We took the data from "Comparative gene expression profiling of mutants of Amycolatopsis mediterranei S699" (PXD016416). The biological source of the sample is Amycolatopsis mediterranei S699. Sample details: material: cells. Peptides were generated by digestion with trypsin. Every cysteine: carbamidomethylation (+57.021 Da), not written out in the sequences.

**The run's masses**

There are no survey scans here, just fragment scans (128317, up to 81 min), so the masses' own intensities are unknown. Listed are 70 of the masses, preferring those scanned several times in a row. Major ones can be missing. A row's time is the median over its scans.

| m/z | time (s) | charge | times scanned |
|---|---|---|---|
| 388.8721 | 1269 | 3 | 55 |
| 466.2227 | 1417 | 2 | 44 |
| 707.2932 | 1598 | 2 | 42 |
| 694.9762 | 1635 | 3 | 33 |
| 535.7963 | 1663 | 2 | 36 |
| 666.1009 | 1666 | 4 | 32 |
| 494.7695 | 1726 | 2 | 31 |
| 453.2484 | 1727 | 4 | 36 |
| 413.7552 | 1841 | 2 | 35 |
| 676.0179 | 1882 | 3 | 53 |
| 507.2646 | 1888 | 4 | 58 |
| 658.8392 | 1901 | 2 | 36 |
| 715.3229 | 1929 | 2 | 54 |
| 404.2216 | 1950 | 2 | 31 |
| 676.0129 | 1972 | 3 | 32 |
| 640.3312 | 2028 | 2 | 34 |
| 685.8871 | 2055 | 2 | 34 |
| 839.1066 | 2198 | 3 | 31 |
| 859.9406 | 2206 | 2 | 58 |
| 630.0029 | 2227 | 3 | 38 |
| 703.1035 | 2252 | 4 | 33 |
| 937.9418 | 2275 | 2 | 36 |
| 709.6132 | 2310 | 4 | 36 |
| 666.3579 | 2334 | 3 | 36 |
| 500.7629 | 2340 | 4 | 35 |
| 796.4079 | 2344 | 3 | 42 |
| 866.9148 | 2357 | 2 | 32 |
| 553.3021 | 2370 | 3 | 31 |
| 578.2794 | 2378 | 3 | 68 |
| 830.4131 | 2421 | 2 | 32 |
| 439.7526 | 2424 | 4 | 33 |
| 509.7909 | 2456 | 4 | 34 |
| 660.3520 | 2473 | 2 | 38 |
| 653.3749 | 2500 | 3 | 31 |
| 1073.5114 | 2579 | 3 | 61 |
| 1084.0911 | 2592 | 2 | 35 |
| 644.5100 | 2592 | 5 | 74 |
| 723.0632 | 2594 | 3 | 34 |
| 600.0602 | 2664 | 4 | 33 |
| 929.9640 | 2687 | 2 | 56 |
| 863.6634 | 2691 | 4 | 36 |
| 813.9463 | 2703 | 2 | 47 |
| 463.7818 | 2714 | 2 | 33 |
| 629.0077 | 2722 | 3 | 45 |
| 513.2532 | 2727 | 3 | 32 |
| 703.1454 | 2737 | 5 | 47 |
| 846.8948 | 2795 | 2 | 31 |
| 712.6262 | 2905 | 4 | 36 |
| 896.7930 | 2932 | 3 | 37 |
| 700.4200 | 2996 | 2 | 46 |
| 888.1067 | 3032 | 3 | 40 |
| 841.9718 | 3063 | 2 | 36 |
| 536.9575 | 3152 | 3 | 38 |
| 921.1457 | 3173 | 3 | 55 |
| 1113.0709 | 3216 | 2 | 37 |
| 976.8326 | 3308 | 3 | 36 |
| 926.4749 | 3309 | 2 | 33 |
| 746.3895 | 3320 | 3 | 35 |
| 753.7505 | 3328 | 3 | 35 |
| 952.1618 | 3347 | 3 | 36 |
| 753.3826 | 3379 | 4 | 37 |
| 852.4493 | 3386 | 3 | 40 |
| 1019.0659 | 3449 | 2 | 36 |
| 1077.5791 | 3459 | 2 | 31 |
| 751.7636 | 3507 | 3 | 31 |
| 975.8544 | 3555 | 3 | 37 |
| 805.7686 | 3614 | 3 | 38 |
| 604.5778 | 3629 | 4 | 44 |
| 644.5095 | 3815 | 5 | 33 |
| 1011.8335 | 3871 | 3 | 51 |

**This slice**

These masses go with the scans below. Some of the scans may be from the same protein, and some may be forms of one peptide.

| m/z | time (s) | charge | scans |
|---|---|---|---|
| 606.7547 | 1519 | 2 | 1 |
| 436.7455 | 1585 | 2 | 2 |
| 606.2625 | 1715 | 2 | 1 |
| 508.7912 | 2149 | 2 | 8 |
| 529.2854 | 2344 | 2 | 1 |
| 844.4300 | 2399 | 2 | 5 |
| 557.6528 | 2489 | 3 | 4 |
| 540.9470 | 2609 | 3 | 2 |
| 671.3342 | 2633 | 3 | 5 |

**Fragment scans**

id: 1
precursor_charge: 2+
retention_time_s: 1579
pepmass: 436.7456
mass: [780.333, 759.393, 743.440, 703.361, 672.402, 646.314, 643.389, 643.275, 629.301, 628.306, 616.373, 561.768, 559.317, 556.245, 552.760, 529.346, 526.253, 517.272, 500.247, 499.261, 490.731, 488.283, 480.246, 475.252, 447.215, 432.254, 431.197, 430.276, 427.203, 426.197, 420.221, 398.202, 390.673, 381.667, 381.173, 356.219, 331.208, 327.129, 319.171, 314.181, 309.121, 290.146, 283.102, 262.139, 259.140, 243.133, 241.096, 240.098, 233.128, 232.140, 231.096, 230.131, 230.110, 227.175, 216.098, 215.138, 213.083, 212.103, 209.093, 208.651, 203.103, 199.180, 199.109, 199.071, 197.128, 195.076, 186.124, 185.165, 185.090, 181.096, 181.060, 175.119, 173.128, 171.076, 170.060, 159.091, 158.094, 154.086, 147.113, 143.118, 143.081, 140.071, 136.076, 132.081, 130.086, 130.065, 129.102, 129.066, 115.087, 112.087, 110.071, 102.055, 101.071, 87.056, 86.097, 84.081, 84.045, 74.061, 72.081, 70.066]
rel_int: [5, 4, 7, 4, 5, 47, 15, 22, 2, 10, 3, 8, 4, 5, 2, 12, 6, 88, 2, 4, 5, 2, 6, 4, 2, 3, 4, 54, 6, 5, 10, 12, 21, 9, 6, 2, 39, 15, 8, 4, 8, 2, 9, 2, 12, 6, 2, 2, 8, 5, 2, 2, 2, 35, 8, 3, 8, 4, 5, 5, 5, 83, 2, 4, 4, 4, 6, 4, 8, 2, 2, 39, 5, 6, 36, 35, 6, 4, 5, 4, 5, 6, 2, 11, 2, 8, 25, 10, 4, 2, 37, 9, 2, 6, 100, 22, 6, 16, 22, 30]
Candidates, best first:
- LIEPTSGR (prob. 99%)
Assigned peaks: 70.066 (imm. P); 74.061 (imm. T); 84.045 (imm. E-H2O); 86.097 (imm. L/I); 102.055 (imm. E); 112.087 (imm. R-NH3); 158.094 (y1-NH3); 175.119 (y1); 181.096 (internal PT-H2O); 199.109 (internal PT); 199.180 (a2); 215.138 (internal IE-CO); 227.175 (b2); 232.140 (y2); 243.133 (internal IE); 259.140 (y5^2); 319.171 (y3); 356.219 (b3); 420.221 (y4); 499.261 (y5-H2O); 500.247 (y5-NH3); 517.272 (y5); 628.306 (y6-H2O); 646.314 (y6); 759.393 (y7)

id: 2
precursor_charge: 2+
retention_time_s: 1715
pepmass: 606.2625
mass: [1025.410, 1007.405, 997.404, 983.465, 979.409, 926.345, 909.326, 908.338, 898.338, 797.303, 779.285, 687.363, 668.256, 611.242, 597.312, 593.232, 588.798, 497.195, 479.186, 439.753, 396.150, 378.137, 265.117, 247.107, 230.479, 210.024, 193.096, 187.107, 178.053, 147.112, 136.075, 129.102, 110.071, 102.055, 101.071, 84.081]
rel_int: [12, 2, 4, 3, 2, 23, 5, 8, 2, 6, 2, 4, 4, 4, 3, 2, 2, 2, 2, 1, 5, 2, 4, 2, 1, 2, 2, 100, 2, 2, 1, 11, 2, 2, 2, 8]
Candidates, best first:
- EEHTNGEEVPA (prob. 99%)
Assigned peaks: 102.055 (a1); 110.071 (imm. H); 187.107 (y2); 378.137 (b3-H2O); 396.150 (b3); 479.186 (b4-H2O); 497.195 (b4); 593.232 (b5-H2O); 611.242 (b5); 668.256 (b6); 779.285 (b7-H2O); 797.303 (b7); 908.338 (b8-H2O); 909.326 (b8-NH3); 926.345 (b8); 1007.405 (b9-H2O); 1025.410 (b9)

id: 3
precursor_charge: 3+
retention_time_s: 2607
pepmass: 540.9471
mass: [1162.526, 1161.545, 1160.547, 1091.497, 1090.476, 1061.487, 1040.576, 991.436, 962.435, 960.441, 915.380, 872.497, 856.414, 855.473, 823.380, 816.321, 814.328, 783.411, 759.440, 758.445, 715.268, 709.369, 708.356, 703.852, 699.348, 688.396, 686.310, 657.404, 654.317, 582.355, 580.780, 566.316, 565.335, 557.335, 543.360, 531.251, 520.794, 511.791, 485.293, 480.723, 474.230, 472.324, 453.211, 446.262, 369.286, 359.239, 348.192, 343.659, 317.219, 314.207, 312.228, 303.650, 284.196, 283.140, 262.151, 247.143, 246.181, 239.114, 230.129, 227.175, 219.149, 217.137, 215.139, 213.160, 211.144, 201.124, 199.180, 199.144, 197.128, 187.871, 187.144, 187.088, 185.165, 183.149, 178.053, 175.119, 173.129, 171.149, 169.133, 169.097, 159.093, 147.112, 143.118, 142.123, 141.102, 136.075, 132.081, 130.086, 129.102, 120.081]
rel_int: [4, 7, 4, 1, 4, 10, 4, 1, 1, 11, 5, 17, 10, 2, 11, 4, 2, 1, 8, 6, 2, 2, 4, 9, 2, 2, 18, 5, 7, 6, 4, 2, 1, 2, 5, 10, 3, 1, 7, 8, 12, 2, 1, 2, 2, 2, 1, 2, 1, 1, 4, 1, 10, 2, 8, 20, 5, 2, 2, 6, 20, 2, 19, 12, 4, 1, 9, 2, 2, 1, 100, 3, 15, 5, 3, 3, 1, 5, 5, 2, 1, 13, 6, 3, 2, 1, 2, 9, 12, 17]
Candidates, best first:
- TIVFVTHDFDEAVK (prob. 99%)
Assigned peaks: 120.081 (imm. F); 129.102 (y1-H2O); 130.086 (y1-NH3); 147.112 (y1); 173.129 (internal VT-CO); 185.165 (internal IV-CO); 187.144 (a2); 197.128 (b2-H2O); 201.124 (internal VT); 213.160 (internal IV); 215.139 (b2); 219.149 (internal VF-CO); 239.114 (internal TH); 246.181 (y2); 247.143 (internal VF); 314.207 (b3); 317.219 (y3); 348.192 (internal FVT); 446.262 (y4); 453.211 (internal VTHD); 480.723 (y8^2); 531.251 (y9^2); 580.780 (y10^2); 654.317 (y11^2); 703.852 (y12^2); 708.356 (y6); 823.380 (y7); 960.441 (y8); 1061.487 (y9); 1160.547 (y10)

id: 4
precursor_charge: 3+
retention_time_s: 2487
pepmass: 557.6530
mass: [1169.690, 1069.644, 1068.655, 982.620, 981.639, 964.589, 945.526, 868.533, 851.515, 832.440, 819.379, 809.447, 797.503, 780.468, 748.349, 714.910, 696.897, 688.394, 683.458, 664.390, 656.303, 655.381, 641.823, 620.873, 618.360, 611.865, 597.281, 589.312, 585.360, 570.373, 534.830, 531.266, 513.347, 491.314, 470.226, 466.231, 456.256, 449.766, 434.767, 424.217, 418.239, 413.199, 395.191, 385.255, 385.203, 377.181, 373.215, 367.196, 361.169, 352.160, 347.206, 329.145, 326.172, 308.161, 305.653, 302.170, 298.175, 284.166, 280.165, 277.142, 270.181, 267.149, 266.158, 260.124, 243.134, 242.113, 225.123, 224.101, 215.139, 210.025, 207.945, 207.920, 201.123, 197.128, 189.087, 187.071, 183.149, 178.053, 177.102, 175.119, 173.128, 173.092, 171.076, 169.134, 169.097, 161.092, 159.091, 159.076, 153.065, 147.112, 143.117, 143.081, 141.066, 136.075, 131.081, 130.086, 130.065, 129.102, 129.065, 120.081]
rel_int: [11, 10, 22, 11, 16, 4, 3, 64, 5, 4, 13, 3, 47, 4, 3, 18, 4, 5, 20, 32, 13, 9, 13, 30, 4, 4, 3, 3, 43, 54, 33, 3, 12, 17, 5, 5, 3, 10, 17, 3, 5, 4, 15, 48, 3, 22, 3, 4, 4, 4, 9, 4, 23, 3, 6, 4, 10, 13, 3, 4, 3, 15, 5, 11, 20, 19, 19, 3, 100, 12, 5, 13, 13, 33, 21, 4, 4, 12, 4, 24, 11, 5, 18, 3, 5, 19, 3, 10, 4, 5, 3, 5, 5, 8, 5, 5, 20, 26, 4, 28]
Candidates, best first:
- ELTSATSLANLGKPLR (prob. 99%)
Assigned peaks: 131.081 (internal SA-CO); 141.066 (internal SA-H2O); 159.076 (internal SA); 161.092 (internal TS-CO); 171.076 (internal TS-H2O); 173.092 (internal AT); 173.128 (internal SL-CO); 175.119 (y1); 189.087 (internal TS); 201.123 (internal SL); 215.139 (a2); 225.123 (b2-H2O); 242.113 (internal TSA-H2O); 243.134 (b2); 260.124 (internal TSA); 302.170 (internal LTS); 326.172 (b3-H2O); 361.169 (internal TSAT); 385.255 (y3); 413.199 (b4-H2O); 434.767 (y8^2); 491.314 (y9^2); 513.347 (y4); 534.830 (y10^2); 570.373 (y5); 585.360 (y11^2); 611.865 (y12-H2O^2); 620.873 (y12^2); 655.381 (y13-H2O^2); 664.390 (y13^2); 683.458 (y6); 714.910 (y14^2); 780.468 (y7-NH3); 797.503 (y7); 851.515 (y8-NH3); 868.533 (y8); 964.589 (y9-NH3); 1068.655 (y10); 1169.690 (y11)

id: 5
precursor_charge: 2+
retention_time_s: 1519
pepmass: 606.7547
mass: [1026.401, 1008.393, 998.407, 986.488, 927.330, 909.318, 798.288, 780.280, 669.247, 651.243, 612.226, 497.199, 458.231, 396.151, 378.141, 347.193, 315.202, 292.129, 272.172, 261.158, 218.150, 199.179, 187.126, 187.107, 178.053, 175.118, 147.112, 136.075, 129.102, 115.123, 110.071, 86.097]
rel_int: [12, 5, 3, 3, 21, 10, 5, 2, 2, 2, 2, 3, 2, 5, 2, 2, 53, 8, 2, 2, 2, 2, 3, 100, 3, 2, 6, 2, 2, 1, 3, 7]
Relative to scan 2, this peptide measures about 0.98 Da heavier. Recurring here: that scan's b3, b4 and y2. Moved by the same mass: that scan's b5 to 612.226, b6 to 669.247, b7 to 798.288, b8 to 927.330, b9 to 1026.401.
Candidates, best first:
- EEHTN[+0.9840]GEEVPA (prob. 99%)
Assigned peaks: 110.071 (imm. H); 187.107 (y2); 378.141 (b3-H2O); 396.151 (b3); 497.199 (b4); 612.226 (b5); 669.247 (b6); 780.280 (b7-H2O); 798.288 (b7); 909.318 (b8-H2O); 927.330 (b8); 998.407 (a9); 1008.393 (b9-H2O); 1026.401 (b9)

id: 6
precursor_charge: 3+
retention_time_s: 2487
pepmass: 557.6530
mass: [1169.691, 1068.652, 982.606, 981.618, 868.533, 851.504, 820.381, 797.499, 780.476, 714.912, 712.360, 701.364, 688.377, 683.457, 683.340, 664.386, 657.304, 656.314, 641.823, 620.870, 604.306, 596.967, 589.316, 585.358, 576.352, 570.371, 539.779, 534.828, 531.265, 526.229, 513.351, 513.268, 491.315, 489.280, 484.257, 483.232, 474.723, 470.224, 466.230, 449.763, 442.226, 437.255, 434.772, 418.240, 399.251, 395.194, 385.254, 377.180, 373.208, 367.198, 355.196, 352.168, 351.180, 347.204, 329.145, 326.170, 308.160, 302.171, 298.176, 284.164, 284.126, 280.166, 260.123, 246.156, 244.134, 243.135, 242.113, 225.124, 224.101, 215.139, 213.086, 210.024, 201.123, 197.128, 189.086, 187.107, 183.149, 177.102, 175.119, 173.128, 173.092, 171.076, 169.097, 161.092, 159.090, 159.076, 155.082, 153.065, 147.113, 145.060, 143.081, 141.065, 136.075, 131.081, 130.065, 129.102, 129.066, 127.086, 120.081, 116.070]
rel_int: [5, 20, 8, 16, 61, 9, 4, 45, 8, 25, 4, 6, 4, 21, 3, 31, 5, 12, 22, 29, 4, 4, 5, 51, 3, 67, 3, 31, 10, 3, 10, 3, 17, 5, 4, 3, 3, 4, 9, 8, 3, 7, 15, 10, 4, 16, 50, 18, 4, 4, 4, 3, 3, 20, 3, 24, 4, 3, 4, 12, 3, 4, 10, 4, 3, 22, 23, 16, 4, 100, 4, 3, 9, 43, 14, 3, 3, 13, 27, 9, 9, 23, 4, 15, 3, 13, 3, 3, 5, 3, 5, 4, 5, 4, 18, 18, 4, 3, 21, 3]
Same precursor as scan 4 and at about the same time. Recurring here: scan 4's y9^2, y10, y10^2, y11, y11^2, y12^2, y13^2 and y14^2.
Candidates, best first:
- ELTSATSLANLGKPLR (prob. 99%)
Assigned peaks: 131.081 (internal SA-CO); 141.065 (internal SA-H2O); 155.082 (internal AT-H2O); 159.076 (internal SA); 161.092 (internal TS-CO); 171.076 (internal TS-H2O); 173.092 (internal AT); 173.128 (internal SL-CO); 175.119 (y1); 189.086 (internal TS); 201.123 (internal SL); 215.139 (a2); 225.124 (b2-H2O); 242.113 (internal TSA-H2O); 243.135 (b2); 260.123 (internal TSA); 302.171 (internal LTS); 326.170 (b3-H2O); 373.208 (internal LTSA); 385.254 (y3); 399.251 (y7^2); 434.772 (y8^2); 491.315 (y9^2); 513.351 (y4); 534.828 (y10^2); 570.371 (y5); 576.352 (y11-H2O^2); 585.358 (y11^2); 620.870 (y12^2); 664.386 (y13^2); 683.457 (y6); 714.912 (y14^2); 780.476 (y7-NH3); 797.499 (y7); 851.504 (y8-NH3); 868.533 (y8); 981.618 (y9); 1068.652 (y10); 1169.691 (y11)

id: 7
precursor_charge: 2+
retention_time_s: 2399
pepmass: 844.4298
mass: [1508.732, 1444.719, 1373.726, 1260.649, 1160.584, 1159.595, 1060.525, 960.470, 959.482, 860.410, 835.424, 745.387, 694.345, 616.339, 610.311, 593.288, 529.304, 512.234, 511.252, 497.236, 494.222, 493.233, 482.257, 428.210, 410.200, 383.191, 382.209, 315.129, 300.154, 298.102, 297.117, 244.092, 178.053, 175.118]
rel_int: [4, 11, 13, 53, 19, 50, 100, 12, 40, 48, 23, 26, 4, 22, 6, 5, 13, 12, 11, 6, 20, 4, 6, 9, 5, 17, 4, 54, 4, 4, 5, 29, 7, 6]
Candidates, best first:
- QDALTVTVDESPASVR (prob. 99%)
Assigned peaks: 175.118 (y1); 244.092 (b2); 297.117 (b3-H2O); 298.102 (b3-NH3); 300.154 (internal DAL); 315.129 (b3); 410.200 (b4-H2O); 428.210 (b4); 511.252 (b5-H2O); 512.234 (b5-NH3); 529.304 (y5); 616.339 (y6); 745.387 (y7); 835.424 (p-H2O^2); 860.410 (y8); 959.482 (y9); 1060.525 (y10); 1159.595 (y11); 1260.649 (y12); 1373.726 (y13)

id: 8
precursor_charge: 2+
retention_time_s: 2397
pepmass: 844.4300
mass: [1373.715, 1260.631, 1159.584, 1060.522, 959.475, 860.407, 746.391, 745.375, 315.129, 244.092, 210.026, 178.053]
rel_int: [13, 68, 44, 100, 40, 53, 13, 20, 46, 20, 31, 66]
Same precursor as scan 7 and at about the same time. The peaks in common include scan 7's b3, y7, y8, y9, y10, y11, y12 and y13.
Candidates, best first:
- QDALTVTVDESPASVR (prob. 99%)
Assigned peaks: 244.092 (b2); 315.129 (b3); 745.375 (y7); 860.407 (y8); 959.475 (y9); 1060.522 (y10); 1159.584 (y11); 1260.631 (y12); 1373.715 (y13)

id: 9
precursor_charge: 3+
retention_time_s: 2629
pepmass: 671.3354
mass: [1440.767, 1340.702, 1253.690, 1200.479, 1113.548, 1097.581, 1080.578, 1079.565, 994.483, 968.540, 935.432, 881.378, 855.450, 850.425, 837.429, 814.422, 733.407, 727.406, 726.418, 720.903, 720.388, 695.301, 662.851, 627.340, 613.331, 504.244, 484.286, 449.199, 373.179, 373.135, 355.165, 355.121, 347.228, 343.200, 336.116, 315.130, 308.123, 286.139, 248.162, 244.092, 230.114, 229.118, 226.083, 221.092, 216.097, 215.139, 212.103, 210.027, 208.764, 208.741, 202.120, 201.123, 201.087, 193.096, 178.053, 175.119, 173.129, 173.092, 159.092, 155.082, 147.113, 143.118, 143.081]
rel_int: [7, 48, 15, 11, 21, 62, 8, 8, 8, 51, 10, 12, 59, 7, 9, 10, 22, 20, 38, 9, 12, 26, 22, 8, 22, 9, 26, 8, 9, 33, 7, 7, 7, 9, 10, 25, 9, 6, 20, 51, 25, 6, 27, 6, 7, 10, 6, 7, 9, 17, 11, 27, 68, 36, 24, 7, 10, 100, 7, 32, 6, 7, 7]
Candidates, best first:
- AENEEVSGVEIELEHVTK (prob. 99%)
Assigned peaks: 147.113 (y1); 173.092 (a2); 173.129 (internal VT-CO); 201.087 (b2); 201.123 (internal VT); 216.097 (internal EN-CO); 226.083 (internal EN-H2O); 229.118 (internal EV); 244.092 (internal EN); 248.162 (y2); 286.139 (internal GVE); 315.130 (b3); 343.200 (internal VSGV); 347.228 (y3); 373.135 (internal ENE); 484.286 (y4); 613.331 (y5); 627.340 (y11^2); 720.388 (y13^2); 726.418 (y6); 855.450 (y7); 968.540 (y8); 1079.565 (y9-H2O); 1097.581 (y9); 1253.690 (y11); 1340.702 (y12)

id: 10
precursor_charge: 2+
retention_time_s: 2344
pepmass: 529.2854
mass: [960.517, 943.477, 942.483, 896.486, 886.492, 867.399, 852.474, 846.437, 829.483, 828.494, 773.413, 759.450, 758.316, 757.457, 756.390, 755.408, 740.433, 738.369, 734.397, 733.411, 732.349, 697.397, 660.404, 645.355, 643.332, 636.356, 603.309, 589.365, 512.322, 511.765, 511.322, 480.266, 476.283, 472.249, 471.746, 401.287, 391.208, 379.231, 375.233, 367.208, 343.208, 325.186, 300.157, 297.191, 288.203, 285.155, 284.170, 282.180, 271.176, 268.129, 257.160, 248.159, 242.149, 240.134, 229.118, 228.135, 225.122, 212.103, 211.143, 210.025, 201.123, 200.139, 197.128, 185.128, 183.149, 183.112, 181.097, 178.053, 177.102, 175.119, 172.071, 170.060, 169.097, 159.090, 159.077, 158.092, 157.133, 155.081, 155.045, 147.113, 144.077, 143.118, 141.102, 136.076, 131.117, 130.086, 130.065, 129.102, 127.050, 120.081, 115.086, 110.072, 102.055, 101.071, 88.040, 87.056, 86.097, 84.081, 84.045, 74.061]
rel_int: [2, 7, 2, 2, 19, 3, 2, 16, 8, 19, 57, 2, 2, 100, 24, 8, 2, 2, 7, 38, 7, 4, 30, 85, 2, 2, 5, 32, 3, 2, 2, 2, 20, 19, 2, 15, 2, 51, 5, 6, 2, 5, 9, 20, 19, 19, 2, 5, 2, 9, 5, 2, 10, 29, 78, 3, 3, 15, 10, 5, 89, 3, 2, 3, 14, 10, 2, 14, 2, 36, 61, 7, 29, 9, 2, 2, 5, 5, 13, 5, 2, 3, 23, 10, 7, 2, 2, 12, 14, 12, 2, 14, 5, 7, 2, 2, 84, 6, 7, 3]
Candidates, best first:
- GNLQDELLR (prob. 99%)
Assigned peaks: 84.045 (imm. E-H2O); 86.097 (imm. L/I); 87.056 (imm. N); 88.040 (imm. D); 101.071 (imm. Q); 102.055 (imm. E); 144.077 (a2); 155.045 (b2-NH3); 158.092 (y1-NH3); 172.071 (b2); 175.119 (y1); 257.160 (a3); 268.129 (b3-NH3); 271.176 (y2-NH3); 285.155 (b3); 288.203 (y2); 401.287 (y3); 512.322 (y4-H2O); 645.355 (y5); 755.408 (y6-H2O); 756.390 (y6-NH3); 773.413 (y6); 886.492 (y7)
Likely co-fragmented peptide: DLAPALTTVR, charge 2, m/z 528.81; its peaks: 229.118 (b2); 300.157 (b3); 375.233 (y3); 476.283 (y4); 589.365 (y5); 660.404 (y6); 757.457 (y7); 828.494 (y8)

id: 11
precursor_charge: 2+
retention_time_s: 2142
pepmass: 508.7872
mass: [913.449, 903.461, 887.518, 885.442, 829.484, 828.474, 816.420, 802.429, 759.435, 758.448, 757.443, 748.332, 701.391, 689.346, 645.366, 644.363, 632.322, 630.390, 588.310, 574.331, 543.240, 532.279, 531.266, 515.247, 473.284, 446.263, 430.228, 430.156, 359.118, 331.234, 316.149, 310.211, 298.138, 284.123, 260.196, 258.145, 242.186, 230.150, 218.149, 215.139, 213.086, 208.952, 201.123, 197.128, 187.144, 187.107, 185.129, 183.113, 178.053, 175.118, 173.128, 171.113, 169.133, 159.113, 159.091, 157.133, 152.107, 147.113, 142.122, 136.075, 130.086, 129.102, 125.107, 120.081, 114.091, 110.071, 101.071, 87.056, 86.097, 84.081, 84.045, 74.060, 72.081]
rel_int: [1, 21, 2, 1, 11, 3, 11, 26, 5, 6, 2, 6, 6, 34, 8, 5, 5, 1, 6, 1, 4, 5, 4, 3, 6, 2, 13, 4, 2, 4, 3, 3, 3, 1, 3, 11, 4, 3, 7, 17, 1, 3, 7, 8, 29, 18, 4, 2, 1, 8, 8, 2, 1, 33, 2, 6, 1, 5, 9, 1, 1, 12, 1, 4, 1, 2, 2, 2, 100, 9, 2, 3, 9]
Candidates, best first:
- ITIGGEDALK (prob. 99%)
Assigned peaks: 74.060 (imm. T); 84.045 (imm. E-H2O); 84.081 (imm. K-NH3); 86.097 (imm. L/I); 129.102 (y1-H2O); 130.086 (y1-NH3); 147.113 (y1); 157.133 (internal AL-CO); 171.113 (internal IG); 185.129 (internal AL); 187.144 (a2); 197.128 (b2-H2O); 215.139 (b2); 242.186 (y2-H2O); 260.196 (y2); 310.211 (b3-H2O); 331.234 (y3); 359.118 (internal GGED); 446.263 (y4); 632.322 (y6); 689.346 (y7); 802.429 (y8)
Likely co-fragmented peptide: SVALLTPDAK, charge 2, m/z 507.79; its peaks: 187.107 (b2); 218.149 (y2); 258.145 (b3); 430.228 (y4); 644.363 (y6); 757.443 (y7)

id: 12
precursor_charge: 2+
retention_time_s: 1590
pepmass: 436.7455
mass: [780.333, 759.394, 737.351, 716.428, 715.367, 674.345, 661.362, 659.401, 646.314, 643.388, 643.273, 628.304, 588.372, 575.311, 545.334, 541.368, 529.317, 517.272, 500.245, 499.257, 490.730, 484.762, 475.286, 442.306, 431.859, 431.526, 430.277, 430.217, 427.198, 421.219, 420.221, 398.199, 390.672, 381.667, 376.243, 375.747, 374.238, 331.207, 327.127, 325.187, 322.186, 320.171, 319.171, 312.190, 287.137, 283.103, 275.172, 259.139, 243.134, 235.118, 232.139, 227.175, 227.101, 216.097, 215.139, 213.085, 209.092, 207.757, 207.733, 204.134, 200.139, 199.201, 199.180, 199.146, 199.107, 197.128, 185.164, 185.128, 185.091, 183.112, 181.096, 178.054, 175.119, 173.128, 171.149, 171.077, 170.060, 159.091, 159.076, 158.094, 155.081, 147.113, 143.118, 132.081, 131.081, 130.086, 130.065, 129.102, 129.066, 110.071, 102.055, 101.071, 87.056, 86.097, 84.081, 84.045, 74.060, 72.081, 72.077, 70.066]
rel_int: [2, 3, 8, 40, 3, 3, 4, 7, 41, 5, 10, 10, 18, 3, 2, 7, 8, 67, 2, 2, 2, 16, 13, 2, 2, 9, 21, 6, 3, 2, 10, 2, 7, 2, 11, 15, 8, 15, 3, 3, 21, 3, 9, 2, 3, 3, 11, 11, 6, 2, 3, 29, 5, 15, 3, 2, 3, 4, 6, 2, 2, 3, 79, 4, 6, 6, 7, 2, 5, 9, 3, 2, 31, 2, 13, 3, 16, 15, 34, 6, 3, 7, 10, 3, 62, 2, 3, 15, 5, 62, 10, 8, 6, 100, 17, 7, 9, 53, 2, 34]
Same precursor as scan 1 and at about the same time. Shared peaks include that scan's y1, y2, y3, y4, y5, y5^2, y6 and y7.
Candidates, best first:
- LIEPTSGR (prob. 99%)
Assigned peaks: 70.066 (imm. P); 74.060 (imm. T); 84.045 (imm. E-H2O); 86.097 (imm. L/I); 102.055 (imm. E); 158.094 (y1-NH3); 175.119 (y1); 199.180 (a2); 227.175 (b2); 232.139 (y2); 259.139 (y5^2); 319.171 (y3); 420.221 (y4); 499.257 (y5-H2O); 500.245 (y5-NH3); 517.272 (y5); 628.304 (y6-H2O); 646.314 (y6); 759.394 (y7)

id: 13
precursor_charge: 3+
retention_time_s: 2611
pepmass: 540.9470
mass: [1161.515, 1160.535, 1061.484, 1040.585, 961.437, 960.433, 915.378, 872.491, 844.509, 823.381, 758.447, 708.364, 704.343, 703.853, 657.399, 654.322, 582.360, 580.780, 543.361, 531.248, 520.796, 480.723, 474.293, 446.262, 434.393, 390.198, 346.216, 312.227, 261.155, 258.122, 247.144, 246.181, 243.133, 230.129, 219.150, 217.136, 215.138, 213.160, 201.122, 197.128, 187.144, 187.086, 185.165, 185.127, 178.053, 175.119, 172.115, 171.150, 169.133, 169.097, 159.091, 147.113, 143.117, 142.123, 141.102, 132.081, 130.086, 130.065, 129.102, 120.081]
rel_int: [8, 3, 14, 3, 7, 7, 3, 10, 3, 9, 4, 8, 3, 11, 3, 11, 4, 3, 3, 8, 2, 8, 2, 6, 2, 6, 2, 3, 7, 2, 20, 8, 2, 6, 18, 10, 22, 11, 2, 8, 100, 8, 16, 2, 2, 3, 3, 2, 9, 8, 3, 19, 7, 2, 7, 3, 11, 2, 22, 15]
The same precursor as scan 3 and at about the same time. The peaks in common include that scan's y7, y8, y8^2, y9, y9^2, y10^2, y11^2 and y12^2.
Candidates, best first:
- TIVFVTHDFDEAVK (prob. 99%)
Assigned peaks: 120.081 (imm. F); 129.102 (y1-H2O); 130.086 (y1-NH3); 147.113 (y1); 185.165 (internal IV-CO); 187.144 (a2); 197.128 (b2-H2O); 201.122 (internal VT); 213.160 (internal IV); 215.138 (b2); 219.150 (internal VF-CO); 246.181 (y2); 247.144 (internal VF); 446.262 (y4); 480.723 (y8^2); 531.248 (y9^2); 580.780 (y10^2); 654.322 (y11^2); 703.853 (y12^2); 708.364 (y6); 823.381 (y7); 960.433 (y8); 961.437 (y8 M+1); 1061.484 (y9)

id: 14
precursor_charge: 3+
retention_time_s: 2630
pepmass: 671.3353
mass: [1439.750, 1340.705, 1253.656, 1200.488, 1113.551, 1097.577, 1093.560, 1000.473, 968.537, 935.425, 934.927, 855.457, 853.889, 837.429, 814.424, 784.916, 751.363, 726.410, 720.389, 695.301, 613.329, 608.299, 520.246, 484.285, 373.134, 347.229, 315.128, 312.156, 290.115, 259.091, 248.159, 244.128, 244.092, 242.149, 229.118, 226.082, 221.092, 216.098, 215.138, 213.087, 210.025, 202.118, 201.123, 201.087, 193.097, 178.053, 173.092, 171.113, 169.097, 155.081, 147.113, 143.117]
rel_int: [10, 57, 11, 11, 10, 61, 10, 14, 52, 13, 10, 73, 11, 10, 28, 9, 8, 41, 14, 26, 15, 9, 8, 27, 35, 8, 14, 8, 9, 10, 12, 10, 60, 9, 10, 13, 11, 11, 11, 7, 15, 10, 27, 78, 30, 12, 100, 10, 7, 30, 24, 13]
Same precursor as scan 9 and at about the same time. Recurring here: that scan's y4, y5, y6, y7, y8, y9, y12 and y13^2.
Candidates, best first:
- AENEEVSGVEIELEHVTK (prob. 99%)
Assigned peaks: 147.113 (y1); 173.092 (a2); 201.087 (b2); 201.123 (internal VT); 216.098 (internal EN-CO); 226.082 (internal EN-H2O); 229.118 (internal EV); 244.092 (internal EN); 244.128 (internal VSG); 248.159 (y2); 259.091 (internal EE); 315.128 (b3); 347.229 (y3); 373.134 (internal ENE); 484.285 (y4); 613.329 (y5); 720.389 (y13^2); 726.410 (y6); 784.916 (y14^2); 855.457 (y7); 968.537 (y8); 1097.577 (y9); 1253.656 (y11); 1340.705 (y12); 1439.750 (y13)

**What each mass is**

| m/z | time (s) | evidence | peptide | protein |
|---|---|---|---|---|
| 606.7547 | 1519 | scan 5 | EEHTN[+0.9840]GEEVPA | ABC-type quaternary amine transporter (A0A9R0U5C7) |
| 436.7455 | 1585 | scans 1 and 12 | LIEPTSGR | ABC-type quaternary amine transporter (A0A9R0U5C7) |
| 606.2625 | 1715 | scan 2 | EEHTNGEEVPA | ABC-type quaternary amine transporter (A0A9R0U5C7) |
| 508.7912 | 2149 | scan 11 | ITIGGEDALK | ABC-type quaternary amine transporter (A0A9R0U5C7) |
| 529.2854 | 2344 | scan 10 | GNLQDELLR | ABC-type quaternary amine transporter (A0A9R0U5C7) |
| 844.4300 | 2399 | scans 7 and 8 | QDALTVTVDESPASVR | ABC-type quaternary amine transporter (A0A9R0U5C7) |
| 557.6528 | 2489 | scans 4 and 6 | ELTSATSLANLGKPLR | ABC-type quaternary amine transporter (A0A9R0U5C7) |
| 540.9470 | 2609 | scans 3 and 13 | TIVFVTHDFDEAVK | ABC-type quaternary amine transporter (A0A9R0U5C7) |
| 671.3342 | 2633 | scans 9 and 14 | AENEEVSGVEIELEHVTK | ABC-type quaternary amine transporter (A0A9R0U5C7) |

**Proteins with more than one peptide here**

- Scans 1, 2, 3, 4, 5, 6, 7, 8, 9, 10, 11, 12, 13 and 14: 8 peptides of ABC-type quaternary amine transporter (RAM_00490, A0A9R0U5C7). These scans cover residues 2-19, 62-79, 184-192, 200-213, 270-285, 313-328 and 378-388 of its 388 residues.